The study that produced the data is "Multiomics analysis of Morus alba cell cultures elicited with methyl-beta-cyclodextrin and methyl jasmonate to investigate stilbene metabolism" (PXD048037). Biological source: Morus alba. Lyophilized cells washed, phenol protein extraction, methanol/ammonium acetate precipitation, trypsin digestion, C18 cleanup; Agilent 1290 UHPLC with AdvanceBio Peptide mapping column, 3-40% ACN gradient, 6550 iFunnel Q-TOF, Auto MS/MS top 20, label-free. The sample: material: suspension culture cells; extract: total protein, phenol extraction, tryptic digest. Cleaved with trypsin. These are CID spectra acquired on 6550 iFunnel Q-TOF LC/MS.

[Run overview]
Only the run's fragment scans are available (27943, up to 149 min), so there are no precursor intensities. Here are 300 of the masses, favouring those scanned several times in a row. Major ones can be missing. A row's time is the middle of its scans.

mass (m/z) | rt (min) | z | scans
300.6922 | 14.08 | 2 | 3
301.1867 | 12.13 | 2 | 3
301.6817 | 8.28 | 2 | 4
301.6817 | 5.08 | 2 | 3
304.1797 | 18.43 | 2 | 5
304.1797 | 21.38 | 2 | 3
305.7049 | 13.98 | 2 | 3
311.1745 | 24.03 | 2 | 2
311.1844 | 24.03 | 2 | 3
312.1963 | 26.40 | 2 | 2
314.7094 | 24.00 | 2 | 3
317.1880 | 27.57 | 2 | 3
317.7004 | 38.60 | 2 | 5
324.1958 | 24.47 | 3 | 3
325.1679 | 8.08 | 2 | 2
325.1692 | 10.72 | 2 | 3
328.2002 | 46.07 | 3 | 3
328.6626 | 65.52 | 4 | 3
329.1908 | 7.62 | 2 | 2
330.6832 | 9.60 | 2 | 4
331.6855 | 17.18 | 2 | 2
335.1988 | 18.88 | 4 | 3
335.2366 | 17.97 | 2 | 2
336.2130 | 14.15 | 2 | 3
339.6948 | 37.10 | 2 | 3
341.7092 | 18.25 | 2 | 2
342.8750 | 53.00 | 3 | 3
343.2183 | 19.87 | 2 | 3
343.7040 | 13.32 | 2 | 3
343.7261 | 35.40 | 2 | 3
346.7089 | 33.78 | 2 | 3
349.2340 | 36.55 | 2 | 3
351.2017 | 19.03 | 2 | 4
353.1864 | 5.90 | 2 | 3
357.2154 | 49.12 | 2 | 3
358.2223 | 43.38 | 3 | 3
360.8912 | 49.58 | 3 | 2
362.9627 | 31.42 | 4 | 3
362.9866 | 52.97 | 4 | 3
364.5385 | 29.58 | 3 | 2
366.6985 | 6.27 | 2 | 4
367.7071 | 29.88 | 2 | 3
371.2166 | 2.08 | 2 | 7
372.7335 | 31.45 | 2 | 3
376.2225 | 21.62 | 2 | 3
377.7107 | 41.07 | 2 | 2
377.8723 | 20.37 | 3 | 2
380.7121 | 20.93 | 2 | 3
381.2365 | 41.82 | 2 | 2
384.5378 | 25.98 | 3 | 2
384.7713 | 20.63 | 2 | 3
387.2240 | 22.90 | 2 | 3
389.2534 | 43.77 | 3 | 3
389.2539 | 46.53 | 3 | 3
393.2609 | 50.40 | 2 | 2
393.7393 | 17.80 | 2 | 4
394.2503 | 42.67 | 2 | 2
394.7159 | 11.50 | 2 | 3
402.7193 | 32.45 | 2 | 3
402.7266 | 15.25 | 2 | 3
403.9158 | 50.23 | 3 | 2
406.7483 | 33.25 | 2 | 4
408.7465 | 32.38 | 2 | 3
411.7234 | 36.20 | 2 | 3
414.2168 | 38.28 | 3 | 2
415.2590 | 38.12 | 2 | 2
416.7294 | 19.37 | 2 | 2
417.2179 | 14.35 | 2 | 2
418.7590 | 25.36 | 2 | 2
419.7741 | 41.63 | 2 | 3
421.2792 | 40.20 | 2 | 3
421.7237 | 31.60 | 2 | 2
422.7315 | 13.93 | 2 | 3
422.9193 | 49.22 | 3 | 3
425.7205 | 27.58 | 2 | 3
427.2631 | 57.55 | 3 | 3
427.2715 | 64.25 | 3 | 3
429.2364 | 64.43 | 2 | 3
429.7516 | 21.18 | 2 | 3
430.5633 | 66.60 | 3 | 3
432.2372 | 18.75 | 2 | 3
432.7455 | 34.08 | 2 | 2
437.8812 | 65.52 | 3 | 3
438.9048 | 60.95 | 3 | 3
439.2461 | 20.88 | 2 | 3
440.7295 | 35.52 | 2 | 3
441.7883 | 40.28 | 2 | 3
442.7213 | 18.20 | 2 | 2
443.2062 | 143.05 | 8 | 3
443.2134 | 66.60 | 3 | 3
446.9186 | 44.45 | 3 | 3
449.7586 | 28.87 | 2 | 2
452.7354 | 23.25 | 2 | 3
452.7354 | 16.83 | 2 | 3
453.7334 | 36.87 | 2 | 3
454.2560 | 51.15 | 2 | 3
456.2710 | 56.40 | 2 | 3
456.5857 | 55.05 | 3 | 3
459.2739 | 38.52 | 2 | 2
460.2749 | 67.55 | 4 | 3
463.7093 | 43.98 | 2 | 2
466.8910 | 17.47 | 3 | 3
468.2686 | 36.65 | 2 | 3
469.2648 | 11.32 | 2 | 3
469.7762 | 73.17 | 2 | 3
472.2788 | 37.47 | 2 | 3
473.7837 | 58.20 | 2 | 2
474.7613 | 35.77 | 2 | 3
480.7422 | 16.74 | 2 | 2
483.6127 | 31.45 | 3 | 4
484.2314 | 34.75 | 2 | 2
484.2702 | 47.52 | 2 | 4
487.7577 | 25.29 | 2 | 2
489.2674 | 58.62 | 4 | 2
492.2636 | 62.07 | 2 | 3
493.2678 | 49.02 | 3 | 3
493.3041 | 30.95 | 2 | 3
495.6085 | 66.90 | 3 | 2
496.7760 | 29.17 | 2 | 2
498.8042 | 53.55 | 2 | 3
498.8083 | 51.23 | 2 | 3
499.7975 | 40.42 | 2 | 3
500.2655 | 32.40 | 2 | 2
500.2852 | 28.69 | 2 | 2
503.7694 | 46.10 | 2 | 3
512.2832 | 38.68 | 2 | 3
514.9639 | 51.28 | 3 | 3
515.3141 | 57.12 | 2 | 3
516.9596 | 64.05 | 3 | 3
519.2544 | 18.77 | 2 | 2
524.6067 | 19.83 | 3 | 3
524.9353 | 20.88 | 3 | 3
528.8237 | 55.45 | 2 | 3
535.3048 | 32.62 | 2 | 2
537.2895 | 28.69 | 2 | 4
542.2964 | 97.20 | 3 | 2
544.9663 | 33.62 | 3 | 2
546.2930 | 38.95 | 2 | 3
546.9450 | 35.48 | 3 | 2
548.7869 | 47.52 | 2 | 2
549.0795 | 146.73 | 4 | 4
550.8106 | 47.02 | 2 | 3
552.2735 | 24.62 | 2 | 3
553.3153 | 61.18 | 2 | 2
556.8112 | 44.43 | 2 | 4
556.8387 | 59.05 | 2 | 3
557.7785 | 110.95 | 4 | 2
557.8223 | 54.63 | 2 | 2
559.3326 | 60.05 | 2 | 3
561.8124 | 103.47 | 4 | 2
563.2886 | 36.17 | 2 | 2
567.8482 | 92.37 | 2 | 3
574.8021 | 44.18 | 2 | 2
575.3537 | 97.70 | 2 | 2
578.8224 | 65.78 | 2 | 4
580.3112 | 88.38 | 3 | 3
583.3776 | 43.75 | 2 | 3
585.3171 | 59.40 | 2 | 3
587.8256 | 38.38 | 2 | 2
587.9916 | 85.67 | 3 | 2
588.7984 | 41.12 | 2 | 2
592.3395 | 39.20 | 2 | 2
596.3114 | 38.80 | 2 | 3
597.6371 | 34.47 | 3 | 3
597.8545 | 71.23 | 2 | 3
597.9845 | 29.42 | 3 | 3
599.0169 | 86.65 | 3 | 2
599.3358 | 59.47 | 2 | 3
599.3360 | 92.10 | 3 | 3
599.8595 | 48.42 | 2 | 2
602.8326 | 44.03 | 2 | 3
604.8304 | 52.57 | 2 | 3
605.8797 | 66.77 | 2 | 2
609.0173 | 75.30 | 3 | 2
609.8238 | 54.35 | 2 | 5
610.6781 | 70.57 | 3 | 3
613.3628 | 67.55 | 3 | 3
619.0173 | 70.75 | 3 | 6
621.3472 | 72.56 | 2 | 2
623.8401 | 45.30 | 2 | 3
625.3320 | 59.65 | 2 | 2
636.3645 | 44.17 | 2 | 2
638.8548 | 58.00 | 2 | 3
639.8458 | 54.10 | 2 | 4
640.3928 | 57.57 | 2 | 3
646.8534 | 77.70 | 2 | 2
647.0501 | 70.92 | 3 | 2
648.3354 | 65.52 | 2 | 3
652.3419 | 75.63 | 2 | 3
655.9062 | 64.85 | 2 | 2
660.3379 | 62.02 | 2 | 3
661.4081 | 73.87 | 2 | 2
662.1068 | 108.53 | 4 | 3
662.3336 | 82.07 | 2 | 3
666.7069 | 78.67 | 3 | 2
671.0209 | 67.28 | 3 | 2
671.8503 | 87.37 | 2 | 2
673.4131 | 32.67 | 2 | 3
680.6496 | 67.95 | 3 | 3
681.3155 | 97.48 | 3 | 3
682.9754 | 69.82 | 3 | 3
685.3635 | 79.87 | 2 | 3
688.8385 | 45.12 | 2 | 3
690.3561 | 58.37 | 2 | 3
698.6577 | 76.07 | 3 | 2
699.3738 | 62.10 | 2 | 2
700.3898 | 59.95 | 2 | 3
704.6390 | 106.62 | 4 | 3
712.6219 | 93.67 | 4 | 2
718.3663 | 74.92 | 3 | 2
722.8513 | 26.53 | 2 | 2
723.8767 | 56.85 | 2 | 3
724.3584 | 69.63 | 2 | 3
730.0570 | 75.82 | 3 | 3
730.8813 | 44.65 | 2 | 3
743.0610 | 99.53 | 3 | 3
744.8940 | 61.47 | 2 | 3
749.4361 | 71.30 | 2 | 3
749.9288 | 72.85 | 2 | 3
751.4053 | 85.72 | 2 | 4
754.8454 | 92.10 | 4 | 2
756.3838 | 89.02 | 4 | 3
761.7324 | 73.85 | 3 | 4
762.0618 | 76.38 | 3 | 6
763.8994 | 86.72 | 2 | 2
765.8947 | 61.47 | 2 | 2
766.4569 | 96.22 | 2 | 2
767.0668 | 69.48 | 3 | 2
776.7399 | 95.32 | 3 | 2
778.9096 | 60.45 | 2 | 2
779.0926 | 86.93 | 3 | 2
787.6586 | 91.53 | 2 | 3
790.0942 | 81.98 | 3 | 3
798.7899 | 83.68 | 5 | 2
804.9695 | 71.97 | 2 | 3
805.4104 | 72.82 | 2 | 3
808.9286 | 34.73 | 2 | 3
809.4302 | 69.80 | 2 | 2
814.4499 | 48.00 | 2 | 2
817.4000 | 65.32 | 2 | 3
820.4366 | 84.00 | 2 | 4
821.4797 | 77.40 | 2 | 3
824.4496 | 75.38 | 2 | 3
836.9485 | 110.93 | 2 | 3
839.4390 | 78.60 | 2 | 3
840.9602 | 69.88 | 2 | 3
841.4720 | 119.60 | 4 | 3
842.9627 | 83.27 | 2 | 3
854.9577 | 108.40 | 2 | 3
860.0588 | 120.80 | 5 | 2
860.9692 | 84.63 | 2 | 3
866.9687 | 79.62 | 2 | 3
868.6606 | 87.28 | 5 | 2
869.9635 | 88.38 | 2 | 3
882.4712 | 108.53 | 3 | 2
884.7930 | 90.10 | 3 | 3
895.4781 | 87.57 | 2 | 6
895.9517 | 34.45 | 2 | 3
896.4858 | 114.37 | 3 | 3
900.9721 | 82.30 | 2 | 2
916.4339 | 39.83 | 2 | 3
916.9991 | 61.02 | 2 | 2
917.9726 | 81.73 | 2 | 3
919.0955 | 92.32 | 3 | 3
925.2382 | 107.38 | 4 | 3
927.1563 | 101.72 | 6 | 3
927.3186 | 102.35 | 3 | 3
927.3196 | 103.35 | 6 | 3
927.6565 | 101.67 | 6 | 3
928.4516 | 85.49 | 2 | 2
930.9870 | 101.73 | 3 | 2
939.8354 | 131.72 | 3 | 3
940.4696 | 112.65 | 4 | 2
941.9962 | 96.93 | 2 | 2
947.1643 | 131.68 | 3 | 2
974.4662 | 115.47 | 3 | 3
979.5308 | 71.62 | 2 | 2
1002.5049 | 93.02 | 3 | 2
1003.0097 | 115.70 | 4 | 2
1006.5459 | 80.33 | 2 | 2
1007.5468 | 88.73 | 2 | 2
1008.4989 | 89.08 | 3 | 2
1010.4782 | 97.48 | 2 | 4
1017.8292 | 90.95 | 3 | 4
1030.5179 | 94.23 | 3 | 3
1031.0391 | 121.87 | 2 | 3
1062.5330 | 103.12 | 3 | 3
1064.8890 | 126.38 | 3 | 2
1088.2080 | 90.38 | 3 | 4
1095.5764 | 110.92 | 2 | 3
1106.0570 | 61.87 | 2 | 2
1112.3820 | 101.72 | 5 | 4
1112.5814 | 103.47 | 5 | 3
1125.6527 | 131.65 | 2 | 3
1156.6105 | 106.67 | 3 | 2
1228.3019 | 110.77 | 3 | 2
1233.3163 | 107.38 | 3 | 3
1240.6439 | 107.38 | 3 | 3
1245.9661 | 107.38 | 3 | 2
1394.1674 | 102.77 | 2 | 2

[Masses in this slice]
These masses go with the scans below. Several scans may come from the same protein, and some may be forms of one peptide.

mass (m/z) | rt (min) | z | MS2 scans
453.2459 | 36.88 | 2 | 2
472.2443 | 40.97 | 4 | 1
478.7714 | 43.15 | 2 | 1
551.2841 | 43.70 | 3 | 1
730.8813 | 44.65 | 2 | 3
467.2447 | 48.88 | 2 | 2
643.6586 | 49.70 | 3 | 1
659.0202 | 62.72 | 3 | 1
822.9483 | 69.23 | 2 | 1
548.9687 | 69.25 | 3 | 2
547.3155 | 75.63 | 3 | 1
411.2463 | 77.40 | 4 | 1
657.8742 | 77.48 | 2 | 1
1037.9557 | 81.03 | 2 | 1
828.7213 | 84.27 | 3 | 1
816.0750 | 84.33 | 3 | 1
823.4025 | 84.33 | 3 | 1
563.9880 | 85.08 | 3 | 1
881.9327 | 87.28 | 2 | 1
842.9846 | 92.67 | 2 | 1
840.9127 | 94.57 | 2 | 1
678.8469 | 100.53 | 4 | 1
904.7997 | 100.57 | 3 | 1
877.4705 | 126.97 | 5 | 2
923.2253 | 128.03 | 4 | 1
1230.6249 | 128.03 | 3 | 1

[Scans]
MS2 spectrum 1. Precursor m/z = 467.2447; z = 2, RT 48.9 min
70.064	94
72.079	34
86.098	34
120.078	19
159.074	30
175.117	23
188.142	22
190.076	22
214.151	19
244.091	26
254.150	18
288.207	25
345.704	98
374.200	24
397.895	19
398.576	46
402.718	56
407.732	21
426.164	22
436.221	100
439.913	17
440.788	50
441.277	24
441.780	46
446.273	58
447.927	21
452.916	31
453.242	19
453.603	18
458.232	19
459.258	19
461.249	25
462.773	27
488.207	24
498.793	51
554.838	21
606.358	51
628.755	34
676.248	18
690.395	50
Assigned peaks:
mz,ion
175.12,y(1)
288.21,y(2)
446.27,y(4)
690.40,y(6)
345.70,y(6)^2
402.72,y(8)^2
244.09,b(3)
488.21,b(5)
159.07,a(2)
458.23,precursor-18^2
70.06,immonium P
86.10,immonium L/I
120.08,immonium F
Sequence: [Formyl]-TGGPFGTIR
Estimated confidence: probable, 85%

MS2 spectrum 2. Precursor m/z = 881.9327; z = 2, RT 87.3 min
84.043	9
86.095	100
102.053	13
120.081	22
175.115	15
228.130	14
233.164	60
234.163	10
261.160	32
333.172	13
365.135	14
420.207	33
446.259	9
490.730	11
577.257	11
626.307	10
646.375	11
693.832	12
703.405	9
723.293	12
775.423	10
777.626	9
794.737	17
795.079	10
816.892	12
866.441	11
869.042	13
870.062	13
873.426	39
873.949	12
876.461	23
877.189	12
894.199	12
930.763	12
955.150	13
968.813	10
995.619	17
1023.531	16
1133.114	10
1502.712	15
Assigned peaks:
mz,ion
333.17,y(3)
420.21,y(4)
646.38,y(6)
775.42,y(7)
876.46,y(8)
1023.53,y(9)
1502.71,y(13)
261.16,b(2)
577.26,b(5)
723.29,b(6)-17
233.16,a(2)
873.43,precursor-17^2
84.04,immonium E-18
86.10,immonium L/I
102.05,immonium E
120.08,immonium F
Sequence: IFDNSYFTELLSGEK
Estimated confidence: secure, 99%

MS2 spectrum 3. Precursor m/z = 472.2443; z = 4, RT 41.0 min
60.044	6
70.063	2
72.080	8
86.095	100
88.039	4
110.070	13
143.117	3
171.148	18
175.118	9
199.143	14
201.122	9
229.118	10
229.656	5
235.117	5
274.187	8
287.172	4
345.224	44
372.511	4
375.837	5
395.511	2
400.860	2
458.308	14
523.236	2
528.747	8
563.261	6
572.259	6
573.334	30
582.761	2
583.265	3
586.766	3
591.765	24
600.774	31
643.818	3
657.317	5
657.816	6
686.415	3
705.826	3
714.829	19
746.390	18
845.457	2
Assigned peaks:
mz,ion
175.12,y(1)
274.19,y(2)
345.22,y(3)
458.31,y(4)
229.66,y(4)^2
573.33,y(5)
287.17,y(5)^2
686.42,y(6)
235.12,b(2)
528.75,b(10)^2
572.26,b(11)^2
600.77,b(12)^2
657.32,b(13)^2
714.83,b(14)^2
563.26,b(11)-18^2
591.77,b(12)-18^2
705.83,b(14)-18^2
201.12,int(LD-28)
229.12,int(LD)
60.04,immonium S
70.06,immonium P
72.08,immonium V
86.10,immonium L/I
88.04,immonium D
110.07,immonium H
657.82,b(13)^2+i
Sequence: HPEELAHGANSGLDIAVR
Estimated confidence: secure, 99%

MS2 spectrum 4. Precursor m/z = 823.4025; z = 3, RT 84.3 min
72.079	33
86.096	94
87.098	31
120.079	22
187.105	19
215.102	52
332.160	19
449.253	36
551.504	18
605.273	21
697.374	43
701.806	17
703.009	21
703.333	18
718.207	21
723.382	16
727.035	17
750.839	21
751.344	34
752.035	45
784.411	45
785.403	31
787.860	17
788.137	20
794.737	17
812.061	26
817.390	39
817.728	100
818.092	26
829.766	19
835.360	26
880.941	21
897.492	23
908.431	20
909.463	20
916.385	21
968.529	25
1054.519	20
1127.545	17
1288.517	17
Assigned peaks:
mz,ion
697.37,y(7)
784.41,y(8)
897.49,y(9)
449.25,y(9)^2
968.53,y(10)
723.38,y(14)^2
880.94,y(17)^2
909.46,y(18)^2
703.01,y(21)^3
1127.55,y(22)^2
752.04,y(22)^3
215.10,b(2)
908.43,b(9)
1288.52,b(12)
187.11,a(2)
817.39,precursor-18^3
817.73,precursor-17^3
72.08,immonium V
86.10,immonium L/I
120.08,immonium F
Sequence: DVFGTMGLSDQDIVALSGGHTLGR, carrying a sodium ion in place of a proton (+21.982 Da) at an undetermined site
Estimated confidence: uncertain, 40%

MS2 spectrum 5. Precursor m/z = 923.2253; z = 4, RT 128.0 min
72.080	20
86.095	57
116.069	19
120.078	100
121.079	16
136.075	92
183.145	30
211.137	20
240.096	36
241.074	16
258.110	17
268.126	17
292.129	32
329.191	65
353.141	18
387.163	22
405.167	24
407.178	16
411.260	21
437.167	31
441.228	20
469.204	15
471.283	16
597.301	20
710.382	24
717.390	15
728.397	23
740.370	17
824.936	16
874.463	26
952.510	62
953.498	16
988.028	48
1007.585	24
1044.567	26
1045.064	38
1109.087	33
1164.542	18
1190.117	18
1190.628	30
Assigned peaks:
mz,ion
329.19,y(3)
710.38,y(6)
824.94,y(16)^2
874.46,y(17)^2
952.51,y(19)^2
988.03,y(20)^2
1044.57,y(21)^2
1190.12,y(23)^2
258.11,b(2)
728.40,b(6)
1164.54,b(10)
240.10,b(2)-18
387.16,b(3)-18
597.30,b(5)-18
292.13,int(YQ)
411.26,int(PIIS)
437.17,int(SYAD)
72.08,immonium V
86.10,immonium L/I
120.08,immonium F
136.08,immonium Y
1045.06,y(21)^2+i
1190.63,y(23)^2+i
Sequence: EQFPIISYADFYQLAGVVAVEVTGGPEVPFHPGR
Estimated confidence: probable, 90%

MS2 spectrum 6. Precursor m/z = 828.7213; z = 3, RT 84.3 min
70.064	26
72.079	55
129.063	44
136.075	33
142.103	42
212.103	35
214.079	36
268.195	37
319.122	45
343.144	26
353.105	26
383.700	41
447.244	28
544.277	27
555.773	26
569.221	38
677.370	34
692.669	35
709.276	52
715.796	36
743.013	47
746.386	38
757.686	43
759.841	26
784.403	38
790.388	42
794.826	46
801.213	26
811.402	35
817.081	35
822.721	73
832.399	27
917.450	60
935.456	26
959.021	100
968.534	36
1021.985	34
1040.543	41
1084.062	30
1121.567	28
Assigned peaks:
mz,ion
784.40,y(8)
968.53,y(10)
832.40,y(16)^2
917.45,y(18)^2
383.70,y(8)-18^2
822.72,precursor-18^3
72.08,immonium V
Sequence: DVFGTMGLSDQDIVALSGGHTLGR with a calcium ion in place of two protons (+37.947 Da); the site is not settled
Estimated confidence: uncertain, 40%

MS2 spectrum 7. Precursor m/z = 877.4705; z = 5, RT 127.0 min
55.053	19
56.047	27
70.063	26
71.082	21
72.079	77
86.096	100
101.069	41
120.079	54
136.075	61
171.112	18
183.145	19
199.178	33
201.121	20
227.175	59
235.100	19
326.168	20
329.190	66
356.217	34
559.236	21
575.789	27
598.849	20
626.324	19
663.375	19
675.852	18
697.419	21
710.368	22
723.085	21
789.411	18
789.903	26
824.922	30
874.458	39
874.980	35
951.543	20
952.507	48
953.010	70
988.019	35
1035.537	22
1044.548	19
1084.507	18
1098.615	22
Relative to scan 5, the neutral mass is about 693.44 Da heavier. Recurring here: scan 5's y(3), y(6), y(16)^2, y(17)^2, y(19)^2, y(20)^2 and y(21)^2. Moved by the same mass: that scan's b(2) to 951.54 (b(8) here).
Assigned peaks:
mz,ion
329.19,y(3)
710.37,y(6)
1035.54,y(9)
789.41,y(15)^2
824.92,y(16)^2
874.46,y(17)^2
952.51,y(19)^2
988.02,y(20)^2
1044.55,y(21)^2
227.18,b(2)
356.22,b(3)
951.54,b(8)
1098.62,b(9)
199.18,a(2)
171.11,int(VA)
201.12,int(IS)
326.17,int(PEV)
70.06,immonium P
72.08,immonium V
86.10,immonium L/I
101.07,immonium Q
120.08,immonium F
136.08,immonium Y
953.01,y(19)^2+i
Sequence: LLEPIKEQFPIISYADFYQLAGVVAVEVTGGPEVPFHPGR
Estimated confidence: probable, 90%

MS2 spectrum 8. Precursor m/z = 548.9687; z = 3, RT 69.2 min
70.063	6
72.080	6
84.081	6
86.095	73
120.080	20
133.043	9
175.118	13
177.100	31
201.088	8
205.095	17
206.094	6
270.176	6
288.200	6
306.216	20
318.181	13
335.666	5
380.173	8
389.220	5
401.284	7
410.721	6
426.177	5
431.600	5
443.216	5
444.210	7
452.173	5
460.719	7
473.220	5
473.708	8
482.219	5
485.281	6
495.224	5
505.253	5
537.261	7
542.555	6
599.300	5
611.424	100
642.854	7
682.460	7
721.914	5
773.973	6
Assigned peaks:
mz,ion
175.12,y(1)
288.20,y(2)
401.28,y(3)
611.42,y(5)
306.22,y(5)^2
682.46,y(6)
205.10,b(2)
318.18,b(3)
389.22,b(4)
482.22,b(8)^2
473.22,b(8)-18^2
473.71,b(8)-17^2
177.10,a(2)
201.09,int(AE)
70.06,immonium P
86.10,immonium L/I
120.08,immonium F
133.04,immonium C(cam)
Sequence: GFIAEK[Carbamyl]NC[Carbamidomethyl]APLILR
Estimated confidence: probable, 90%

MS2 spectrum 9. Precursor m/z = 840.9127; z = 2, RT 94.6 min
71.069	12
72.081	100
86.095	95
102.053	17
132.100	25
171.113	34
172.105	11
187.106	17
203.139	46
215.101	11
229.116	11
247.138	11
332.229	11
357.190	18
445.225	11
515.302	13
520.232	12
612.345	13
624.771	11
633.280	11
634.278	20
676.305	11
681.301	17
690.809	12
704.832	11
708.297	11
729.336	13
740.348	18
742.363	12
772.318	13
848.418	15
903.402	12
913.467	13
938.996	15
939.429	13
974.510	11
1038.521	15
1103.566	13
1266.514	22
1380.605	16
Assigned peaks:
mz,ion
132.10,y(1)
203.14,y(2)
215.10,b(2)
520.23,b(5)
708.30,b(7)
1266.51,b(12)
187.11,a(2)
229.12,int(DI)
72.08,immonium V
86.10,immonium L/I
Sequence: DVFGTMGLSDQDIVAL
Estimated confidence: probable, 90%

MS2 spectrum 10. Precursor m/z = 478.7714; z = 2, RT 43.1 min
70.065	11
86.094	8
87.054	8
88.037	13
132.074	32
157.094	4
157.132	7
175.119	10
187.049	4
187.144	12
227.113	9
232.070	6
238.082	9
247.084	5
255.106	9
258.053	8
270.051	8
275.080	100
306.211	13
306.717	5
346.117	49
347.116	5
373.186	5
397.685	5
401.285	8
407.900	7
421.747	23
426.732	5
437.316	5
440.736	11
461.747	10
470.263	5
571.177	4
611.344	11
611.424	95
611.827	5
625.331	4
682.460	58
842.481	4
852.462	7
Relative to scan 8, this peptide measures about 688.36 Da lighter. Shared peaks include that scan's y(1), y(3), y(5), y(5)^2 and y(6).
Assigned peaks:
mz,ion
175.12,y(1)
401.29,y(3)
611.42,y(5)
306.21,y(5)^2
682.46,y(6)
842.48,y(7)
421.75,y(7)^2
275.08,b(2)
346.12,b(3)
258.05,b(2)-17
87.05,a(1)
247.08,a(2)
470.26,precursor-17^2
70.07,immonium P
86.09,immonium L/I
Sequence: NC[Carbamidomethyl]APLILR
Estimated confidence: secure, 99%

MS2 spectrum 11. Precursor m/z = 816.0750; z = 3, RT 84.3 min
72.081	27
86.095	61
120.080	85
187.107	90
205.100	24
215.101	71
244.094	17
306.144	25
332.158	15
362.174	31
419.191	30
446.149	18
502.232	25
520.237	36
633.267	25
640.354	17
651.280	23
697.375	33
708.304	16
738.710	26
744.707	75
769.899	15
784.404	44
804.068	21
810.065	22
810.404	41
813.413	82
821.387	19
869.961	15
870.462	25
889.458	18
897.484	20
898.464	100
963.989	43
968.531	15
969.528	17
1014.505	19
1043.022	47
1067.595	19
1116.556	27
Relative to scan 9, the neutral mass is about 765.39 Da heavier. Shared peaks include scan 9's b(2), b(5) and b(7). Moved by the same mass: that scan's y(1) to 897.48 (y(9) here), y(2) to 968.53 (y(10) here).
Assigned peaks:
mz,ion
640.35,y(6)
697.38,y(7)
784.40,y(8)
897.48,y(9)
968.53,y(10)
1067.60,y(11)
769.90,y(15)^2
813.41,y(16)^2
869.96,y(17)^2
898.46,y(18)^2
963.99,y(19)^2
1014.51,y(20)^2
1043.02,y(21)^2
1116.56,y(22)^2
744.71,y(22)^3
215.10,b(2)
362.17,b(3)
419.19,b(4)
520.24,b(5)
651.28,b(6)
708.30,b(7)
821.39,b(8)
889.46,y(18)-18^2
502.23,b(5)-18
633.27,b(6)-18
187.11,a(2)
810.07,precursor-18^3
810.40,precursor-17^3
244.09,int(DQ)
306.14,int(FGT)
446.15,int(SDQD)
72.08,immonium V
86.10,immonium L/I
120.08,immonium F
870.46,y(17)^2+i
969.53,y(10)+i
Sequence: DVFGTMGLSDQDIVALSGGHTLGR
Estimated confidence: secure, 99%

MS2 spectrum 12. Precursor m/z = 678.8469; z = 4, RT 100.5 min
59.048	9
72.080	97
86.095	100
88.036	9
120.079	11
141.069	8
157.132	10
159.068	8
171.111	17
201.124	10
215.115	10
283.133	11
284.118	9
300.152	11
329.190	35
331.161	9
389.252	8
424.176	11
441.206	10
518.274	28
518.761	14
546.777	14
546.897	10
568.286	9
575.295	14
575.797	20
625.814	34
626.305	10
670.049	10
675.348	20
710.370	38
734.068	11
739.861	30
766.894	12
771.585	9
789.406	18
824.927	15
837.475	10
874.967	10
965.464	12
Relative to scan 5, this peptide measures about 977.51 Da lighter. Shared peaks include that scan's y(3), y(6) and y(16)^2.
Assigned peaks:
mz,ion
329.19,y(3)
710.37,y(6)
518.27,y(9)^2
546.78,y(10)^2
575.30,y(11)^2
625.81,y(12)^2
675.35,y(13)^2
739.86,y(14)^2
789.41,y(15)^2
824.93,y(16)^2
965.46,b(9)
215.12,y(2)-17
171.11,int(VA)
201.12,int(VT)
300.15,int(AVE)
72.08,immonium V
86.10,immonium L/I
120.08,immonium F
Sequence: ADFYQLAGVVAVEVTGGPEVPFHPGR
Estimated confidence: probable, 90%

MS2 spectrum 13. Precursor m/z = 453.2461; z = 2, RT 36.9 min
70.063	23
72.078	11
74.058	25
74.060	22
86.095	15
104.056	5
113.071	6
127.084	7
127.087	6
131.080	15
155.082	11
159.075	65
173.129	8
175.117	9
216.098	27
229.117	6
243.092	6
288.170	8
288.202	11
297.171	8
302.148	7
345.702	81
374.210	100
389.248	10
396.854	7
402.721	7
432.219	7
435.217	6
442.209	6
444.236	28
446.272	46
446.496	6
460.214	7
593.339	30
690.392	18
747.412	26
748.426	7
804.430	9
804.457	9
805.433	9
Compared with scan 1, this peptide measures about 28.00 Da lighter. Recurring here: that scan's y(1), y(2), y(4), y(6), y(6)^2 and y(8)^2. Moved by the same mass: scan 1's b(3) to 216.10, b(5) to 460.21.
Assigned peaks:
mz,ion
175.12,y(1)
288.20,y(2)
389.25,y(3)
446.27,y(4)
593.34,y(5)
297.17,y(5)^2
690.39,y(6)
345.70,y(6)^2
747.41,y(7)
374.21,y(7)^2
804.43,y(8)
402.72,y(8)^2
159.08,b(2)
216.10,b(3)
460.21,b(5)
288.17,y(5)-18^2
442.21,b(5)-18
74.06,a(1)
131.08,a(2)
432.22,a(5)
444.24,precursor-18^2
127.09,int(GP-28)
155.08,int(GP)
302.15,int(GPF)
70.06,immonium P
86.10,immonium L/I
805.43,y(8)+i
Sequence: TGGPFGTIR
Estimated confidence: secure, 99%

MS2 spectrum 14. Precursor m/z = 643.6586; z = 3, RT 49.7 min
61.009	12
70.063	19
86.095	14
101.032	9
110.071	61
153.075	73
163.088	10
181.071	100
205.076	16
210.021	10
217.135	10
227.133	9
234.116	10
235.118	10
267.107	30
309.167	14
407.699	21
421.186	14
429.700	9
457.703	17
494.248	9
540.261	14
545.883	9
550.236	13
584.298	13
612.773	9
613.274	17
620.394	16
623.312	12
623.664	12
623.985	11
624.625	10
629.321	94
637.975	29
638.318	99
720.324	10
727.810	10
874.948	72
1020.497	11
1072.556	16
Assigned peaks: nothing assigned
Sequence: unknown

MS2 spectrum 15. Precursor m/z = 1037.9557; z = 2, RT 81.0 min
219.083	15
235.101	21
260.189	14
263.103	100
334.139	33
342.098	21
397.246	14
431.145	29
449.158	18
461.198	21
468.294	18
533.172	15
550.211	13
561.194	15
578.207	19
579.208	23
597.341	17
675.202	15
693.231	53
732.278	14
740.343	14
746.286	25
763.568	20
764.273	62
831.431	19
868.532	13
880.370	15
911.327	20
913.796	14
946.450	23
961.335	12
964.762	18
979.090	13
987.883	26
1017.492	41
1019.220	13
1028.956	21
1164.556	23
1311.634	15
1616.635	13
Assigned peaks:
mz,ion
468.29,y(4)
597.34,y(5)
831.43,y(7)
946.45,y(8)
1017.49,y(9)
1164.56,y(10)
1311.63,y(11)
263.10,b(2)
334.14,b(3)
578.21,b(5)
693.23,b(6)
764.27,b(7)
911.33,b(8)
740.34,y(13)-18^2
550.21,a(5)
1028.96,precursor-18^2
Sequence: [Formyl]-YAADEDAFFADYAEAHLK
Estimated confidence: probable, 90%

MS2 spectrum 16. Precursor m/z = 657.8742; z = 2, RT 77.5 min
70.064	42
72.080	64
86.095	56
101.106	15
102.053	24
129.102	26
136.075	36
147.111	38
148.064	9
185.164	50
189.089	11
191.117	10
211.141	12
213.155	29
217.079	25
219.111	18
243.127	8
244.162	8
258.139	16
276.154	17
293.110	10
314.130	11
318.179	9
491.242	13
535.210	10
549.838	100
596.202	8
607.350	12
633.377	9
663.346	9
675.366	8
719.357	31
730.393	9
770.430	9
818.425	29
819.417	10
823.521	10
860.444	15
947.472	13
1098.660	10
Assigned peaks:
mz,ion
147.11,y(1)
276.15,y(2)
1098.66,y(9)
549.84,y(9)^2
607.35,y(10)^2
217.08,b(2)
314.13,b(3)
730.39,b(6)
129.10,y(1)-18
258.14,y(2)-18
189.09,a(2)
211.14,int(PI)
70.06,immonium P
72.08,immonium V
86.10,immonium L/I
101.11,immonium K
102.05,immonium E
Sequence: TDPIFRPLVEK
Estimated confidence: secure, 99%

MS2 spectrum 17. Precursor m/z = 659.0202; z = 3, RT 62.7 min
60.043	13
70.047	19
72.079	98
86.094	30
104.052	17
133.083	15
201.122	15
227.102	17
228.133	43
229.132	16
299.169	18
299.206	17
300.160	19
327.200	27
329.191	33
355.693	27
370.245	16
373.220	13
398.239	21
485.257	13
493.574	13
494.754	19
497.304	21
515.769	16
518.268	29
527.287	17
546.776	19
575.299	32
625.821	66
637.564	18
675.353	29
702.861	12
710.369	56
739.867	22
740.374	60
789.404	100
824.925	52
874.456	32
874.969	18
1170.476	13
Against scan 12, the neutral mass is about 737.32 Da lighter. Recurring here: that scan's y(9)^2, y(10)^2, y(11)^2, y(12)^2, y(13)^2, y(14)^2, y(15)^2 and y(16)^2.
Assigned peaks:
mz,ion
329.19,y(3)
710.37,y(6)
355.69,y(6)^2
518.27,y(9)^2
546.78,y(10)^2
575.30,y(11)^2
625.82,y(12)^2
675.35,y(13)^2
739.87,y(14)^2
789.40,y(15)^2
824.93,y(16)^2
874.46,y(17)^2
228.13,b(3)
327.20,b(4)
398.24,b(5)
497.30,b(6)
299.21,a(4)
370.25,a(5)
201.12,int(VT)
227.10,int(PE)
72.08,immonium V
Sequence: AGVVAVEVTGGPEVPFHPGR
Estimated confidence: secure, 99%

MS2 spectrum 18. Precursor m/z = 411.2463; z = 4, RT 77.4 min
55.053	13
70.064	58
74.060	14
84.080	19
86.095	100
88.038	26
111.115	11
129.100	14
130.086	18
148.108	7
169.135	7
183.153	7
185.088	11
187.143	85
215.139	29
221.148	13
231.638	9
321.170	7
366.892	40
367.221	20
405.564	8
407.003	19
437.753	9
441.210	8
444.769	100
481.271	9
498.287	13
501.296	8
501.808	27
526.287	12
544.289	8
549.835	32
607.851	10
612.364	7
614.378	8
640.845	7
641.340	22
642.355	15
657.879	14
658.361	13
Against scan 16, this peptide measures about 327.22 Da heavier. Recurring here: scan 16's y(9)^2. Moved by the same mass: that scan's b(2) to 544.29 (b(5) here), b(3) to 641.34 (b(6) here).
Assigned peaks:
mz,ion
74.06,y(1)^2
444.77,y(7)^2
549.84,y(9)^2
366.89,y(9)^3
657.88,y(11)^2
215.14,b(2)
544.29,b(5)
641.34,b(6)
130.09,y(1)-17
526.29,b(5)-18
187.14,a(2)
70.06,immonium P
84.08,immonium K-17
86.10,immonium L/I
88.04,immonium D
Sequence: TLLTDPIFRPLVEK
Estimated confidence: probable, 90%

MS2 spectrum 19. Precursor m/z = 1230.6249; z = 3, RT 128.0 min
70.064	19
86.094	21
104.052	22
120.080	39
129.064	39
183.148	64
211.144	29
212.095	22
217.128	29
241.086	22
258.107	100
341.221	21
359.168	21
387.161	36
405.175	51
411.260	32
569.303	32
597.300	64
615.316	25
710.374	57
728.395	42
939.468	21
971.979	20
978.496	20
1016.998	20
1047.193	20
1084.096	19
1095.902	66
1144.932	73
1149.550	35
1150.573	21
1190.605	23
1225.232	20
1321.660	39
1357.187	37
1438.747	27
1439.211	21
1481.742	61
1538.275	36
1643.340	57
Same neutral mass as scan 5, at another charge and at about the same time. Shared peaks include scan 5's b(2), b(6) and y(6).
Assigned peaks:
mz,ion
710.37,y(6)
1481.74,y(28)^2
1538.28,y(29)^2
1643.34,y(31)^2
1095.90,y(31)^3
258.11,b(2)
405.18,b(3)
615.32,b(5)
728.40,b(6)
978.50,b(8)
241.09,b(2)-17
387.16,b(3)-18
597.30,b(5)-18
129.06,int(AG)
183.15,int(PI-28)
211.14,int(PI)
411.26,int(PIIS)
70.06,immonium P
86.09,immonium L/I
120.08,immonium F
Sequence: EQFPIISYADFYQLAGVVAVEVTGGPEVPFHPGR
Estimated confidence: uncertain, 60%

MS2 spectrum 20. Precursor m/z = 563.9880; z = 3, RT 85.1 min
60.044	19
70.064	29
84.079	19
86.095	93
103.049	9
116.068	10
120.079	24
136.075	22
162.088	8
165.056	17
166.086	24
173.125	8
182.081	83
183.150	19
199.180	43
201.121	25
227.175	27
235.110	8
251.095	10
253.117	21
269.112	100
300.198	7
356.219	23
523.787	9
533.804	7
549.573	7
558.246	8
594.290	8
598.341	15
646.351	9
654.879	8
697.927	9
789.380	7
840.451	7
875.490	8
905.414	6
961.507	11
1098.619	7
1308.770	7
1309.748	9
Compared with scan 7, this peptide measures about 2693.37 Da lighter. Recurring here: scan 7's b(2), b(3) and b(9).
Assigned peaks:
mz,ion
182.08,y(1)
269.11,y(2)
227.18,b(2)
356.22,b(3)
1098.62,b(9)
598.34,b(10)^2
1308.77,b(11)
654.88,b(11)^2
199.18,a(2)
60.04,immonium S
70.06,immonium P
86.10,immonium L/I
120.08,immonium F
136.08,immonium Y
Sequence: LLEPIKEQFPIISY
Estimated confidence: favoured, 70%
Could also be: LLEPIKEQFPILSY - outside chance, 25%

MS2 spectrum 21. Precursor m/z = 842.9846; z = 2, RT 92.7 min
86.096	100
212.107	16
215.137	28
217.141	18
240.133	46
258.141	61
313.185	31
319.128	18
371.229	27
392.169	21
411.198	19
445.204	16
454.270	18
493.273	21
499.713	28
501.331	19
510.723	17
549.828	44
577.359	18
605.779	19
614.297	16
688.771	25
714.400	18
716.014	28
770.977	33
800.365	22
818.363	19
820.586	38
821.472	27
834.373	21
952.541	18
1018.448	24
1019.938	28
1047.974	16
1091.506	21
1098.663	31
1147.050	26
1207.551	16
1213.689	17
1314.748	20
Assigned peaks:
mz,ion
1098.66,y(9)
549.83,y(9)^2
1213.69,y(10)
1314.75,y(11)
258.14,b(2)
371.23,b(3)
240.13,b(2)-18
454.27,b(4)-18
86.10,immonium L/I
Sequence: [Carbamyl]-TLLTDPIFRPLVEK
Estimated confidence: uncertain, 40%

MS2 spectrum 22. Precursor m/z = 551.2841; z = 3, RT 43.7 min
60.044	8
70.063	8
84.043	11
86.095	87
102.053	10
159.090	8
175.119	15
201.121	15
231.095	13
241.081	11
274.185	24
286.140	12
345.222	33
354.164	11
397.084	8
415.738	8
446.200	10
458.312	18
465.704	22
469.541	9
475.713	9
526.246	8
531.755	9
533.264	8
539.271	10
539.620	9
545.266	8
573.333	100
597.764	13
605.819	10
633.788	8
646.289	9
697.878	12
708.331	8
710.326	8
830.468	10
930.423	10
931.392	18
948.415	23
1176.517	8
Compared with scan 3, the neutral mass is about 234.12 Da lighter. Recurring here: that scan's y(1), y(2), y(3), y(4) and y(5). Moved by the same mass, divided by the ion's charge: that scan's b(14)^2 to 597.76 (b(12)^2 here).
Assigned peaks:
mz,ion
175.12,y(1)
274.19,y(2)
345.22,y(3)
458.31,y(4)
573.33,y(5)
830.47,y(8)
415.74,y(8)^2
708.33,b(7)
597.76,b(12)^2
241.08,b(2)-18
354.16,b(3)-18
446.20,b(9)-18^2
948.42,b(10)-18
1176.52,b(12)-18
102.05,a(1)
231.10,a(2)
286.14,int(GLD)
60.04,immonium S
84.04,immonium E-18
86.10,immonium L/I
Sequence: EELAHGANSGLDIAVR
Estimated confidence: probable, 90%

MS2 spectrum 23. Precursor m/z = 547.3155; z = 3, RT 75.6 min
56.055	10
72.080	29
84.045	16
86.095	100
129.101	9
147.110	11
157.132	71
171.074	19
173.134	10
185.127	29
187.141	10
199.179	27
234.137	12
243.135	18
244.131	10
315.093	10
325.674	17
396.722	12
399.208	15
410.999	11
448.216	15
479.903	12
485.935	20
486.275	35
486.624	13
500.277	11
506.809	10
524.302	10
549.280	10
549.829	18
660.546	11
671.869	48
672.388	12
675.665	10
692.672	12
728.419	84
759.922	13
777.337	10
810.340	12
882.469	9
Assigned peaks:
mz,ion
147.11,y(1)
549.83,y(9)^2
671.87,y(11)^2
728.42,y(12)^2
185.13,b(2)
129.10,y(1)-18
157.13,a(2)
72.08,immonium V
84.05,immonium E-18
86.10,immonium L/I
Sequence: ALLEDPIFRPLVEK
Estimated confidence: favoured, 80%

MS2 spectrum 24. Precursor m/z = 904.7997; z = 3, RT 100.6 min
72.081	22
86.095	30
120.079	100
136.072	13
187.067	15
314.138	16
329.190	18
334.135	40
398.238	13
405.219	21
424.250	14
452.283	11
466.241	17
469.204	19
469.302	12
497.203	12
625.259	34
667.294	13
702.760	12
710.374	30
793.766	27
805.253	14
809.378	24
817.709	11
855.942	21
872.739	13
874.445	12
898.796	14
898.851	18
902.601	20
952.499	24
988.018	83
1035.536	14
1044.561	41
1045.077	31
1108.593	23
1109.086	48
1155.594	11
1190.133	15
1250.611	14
Relative to scan 17, the neutral mass is about 737.34 Da heavier. Recurring here: that scan's y(3), y(6) and y(17)^2.
Assigned peaks:
mz,ion
329.19,y(3)
710.37,y(6)
405.22,y(7)^2
1035.54,y(9)
1250.61,y(12)
874.45,y(17)^2
952.50,y(19)^2
988.02,y(20)^2
1044.56,y(21)^2
1108.59,y(22)^2
1190.13,y(23)^2
334.14,b(3)
497.20,b(4)
625.26,b(5)
809.38,b(7)
469.20,a(4)
898.80,precursor-18^3
72.08,immonium V
86.10,immonium L/I
120.08,immonium F
1109.09,y(22)^2+i
Sequence: ADFYQLAGVVAVEVTGGPEVPFHPGR
Estimated confidence: probable, 90%

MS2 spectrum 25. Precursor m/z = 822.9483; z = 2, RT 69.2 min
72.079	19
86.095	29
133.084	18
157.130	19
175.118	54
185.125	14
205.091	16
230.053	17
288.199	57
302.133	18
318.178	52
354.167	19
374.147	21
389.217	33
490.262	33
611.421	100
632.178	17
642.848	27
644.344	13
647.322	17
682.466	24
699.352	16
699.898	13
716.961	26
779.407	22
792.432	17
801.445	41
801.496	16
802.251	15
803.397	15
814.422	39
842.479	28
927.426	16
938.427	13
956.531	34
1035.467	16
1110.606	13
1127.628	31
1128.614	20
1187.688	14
Same neutral mass as scan 8, at another charge and at about the same time. The peaks in common include that scan's b(3), b(4), y(1), y(2), y(5) and y(6).
Assigned peaks:
mz,ion
175.12,y(1)
288.20,y(2)
611.42,y(5)
682.47,y(6)
842.48,y(7)
956.53,y(8)
1127.63,y(9)
318.18,b(3)
389.22,b(4)
803.40,b(7)
1110.61,y(9)-17
814.42,precursor-17^2
86.10,immonium L/I
Sequence: GFIAEK[Carbamyl]NC[Carbamidomethyl]APLILR
Estimated confidence: probable, 90%

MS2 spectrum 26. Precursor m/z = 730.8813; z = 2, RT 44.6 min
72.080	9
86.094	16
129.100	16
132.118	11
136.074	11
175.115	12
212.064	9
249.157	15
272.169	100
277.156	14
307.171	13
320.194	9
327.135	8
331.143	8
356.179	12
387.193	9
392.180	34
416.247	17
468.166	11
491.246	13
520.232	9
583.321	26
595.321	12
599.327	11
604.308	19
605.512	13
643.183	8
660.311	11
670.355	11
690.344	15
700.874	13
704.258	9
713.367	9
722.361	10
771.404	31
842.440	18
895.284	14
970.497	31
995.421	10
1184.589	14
Assigned peaks:
mz,ion
272.17,y(2)
387.19,y(3)
583.32,y(5)
670.36,y(6)
771.40,y(7)
842.44,y(8)
970.50,y(9)
1184.59,y(11)
277.16,b(2)
392.18,b(3)
491.25,b(4)
690.34,b(6)
249.16,a(2)
722.36,precursor-17^2
72.08,immonium V
86.09,immonium L/I
136.07,immonium Y
Sequence: YLDVQATSPVDPR
Estimated confidence: probable, 90%

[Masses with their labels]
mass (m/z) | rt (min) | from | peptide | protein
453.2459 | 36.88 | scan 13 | TGGPFGTIR | APX
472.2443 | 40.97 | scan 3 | HPEELAHGANSGLDIAVR | APX
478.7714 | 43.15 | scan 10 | NC[Carbamidomethyl]APLILR | APX
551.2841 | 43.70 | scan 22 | EELAHGANSGLDIAVR | APX
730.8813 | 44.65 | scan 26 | YLDVQATSPVDPR | cysteine desulfurase (W9RYP8)
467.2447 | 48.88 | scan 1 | [Formyl]-TGGPFGTIR | APX
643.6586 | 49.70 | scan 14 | unlabelled | -
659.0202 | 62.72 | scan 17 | AGVVAVEVTGGPEVPFHPGR | APX
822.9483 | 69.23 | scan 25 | GFIAEK[Carbamyl]NC[Carbamidomethyl]APLILR | APX
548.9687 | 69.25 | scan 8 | GFIAEK[Carbamyl]NC[Carbamidomethyl]APLILR | APX
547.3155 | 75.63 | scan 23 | ALLEDPIFRPLVEK (uncertain) | a variant or close relative of APX, if the peptide is right
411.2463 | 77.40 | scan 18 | TLLTDPIFRPLVEK | APX
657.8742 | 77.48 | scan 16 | TDPIFRPLVEK | APX
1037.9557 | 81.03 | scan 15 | [Formyl]-YAADEDAFFADYAEAHLK | APX
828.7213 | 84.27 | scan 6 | DVFGTMGLSDQDIVALSGGHTLGR with a calcium ion in place of two protons (+37.947 Da); the site is not settled (only a guess) | APX, if the peptide is right
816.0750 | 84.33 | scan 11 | DVFGTMGLSDQDIVALSGGHTLGR | APX
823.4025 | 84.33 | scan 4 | DVFGTMGLSDQDIVALSGGHTLGR, carrying a sodium ion in place of a proton (+21.982 Da) at an undetermined site (only a guess) | APX, if the peptide is right
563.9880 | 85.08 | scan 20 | LLEPIKEQFPIISY (I or L uncertain) | APX
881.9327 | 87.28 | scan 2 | IFDNSYFTELLSGEK | APX
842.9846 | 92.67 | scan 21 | [Carbamyl]-TLLTDPIFRPLVEK (only a guess) | APX, if the peptide is right
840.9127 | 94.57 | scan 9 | DVFGTMGLSDQDIVAL | APX
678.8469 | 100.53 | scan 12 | ADFYQLAGVVAVEVTGGPEVPFHPGR | APX
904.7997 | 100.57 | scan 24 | ADFYQLAGVVAVEVTGGPEVPFHPGR | APX
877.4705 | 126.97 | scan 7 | LLEPIKEQFPIISYADFYQLAGVVAVEVTGGPEVPFHPGR | APX
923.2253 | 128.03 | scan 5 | EQFPIISYADFYQLAGVVAVEVTGGPEVPFHPGR | APX
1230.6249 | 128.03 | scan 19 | EQFPIISYADFYQLAGVVAVEVTGGPEVPFHPGR (uncertain) | APX, if the peptide is right

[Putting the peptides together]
- Scans 1, 2, 3, 5, 7, 8, 9, 10, 11, 12, 13, 15, 16, 17, 18, 20, 22, 24 and 25: 16 peptides of L-ascorbate peroxidase (APX, A0A2P1EDR3, Morus alba). These scans cover residues 25-38, 53-119, 143-166, 184-198 and 209-240 of its 249 residues. Scans 4, 6, 19, 21 and 23 may belong here too.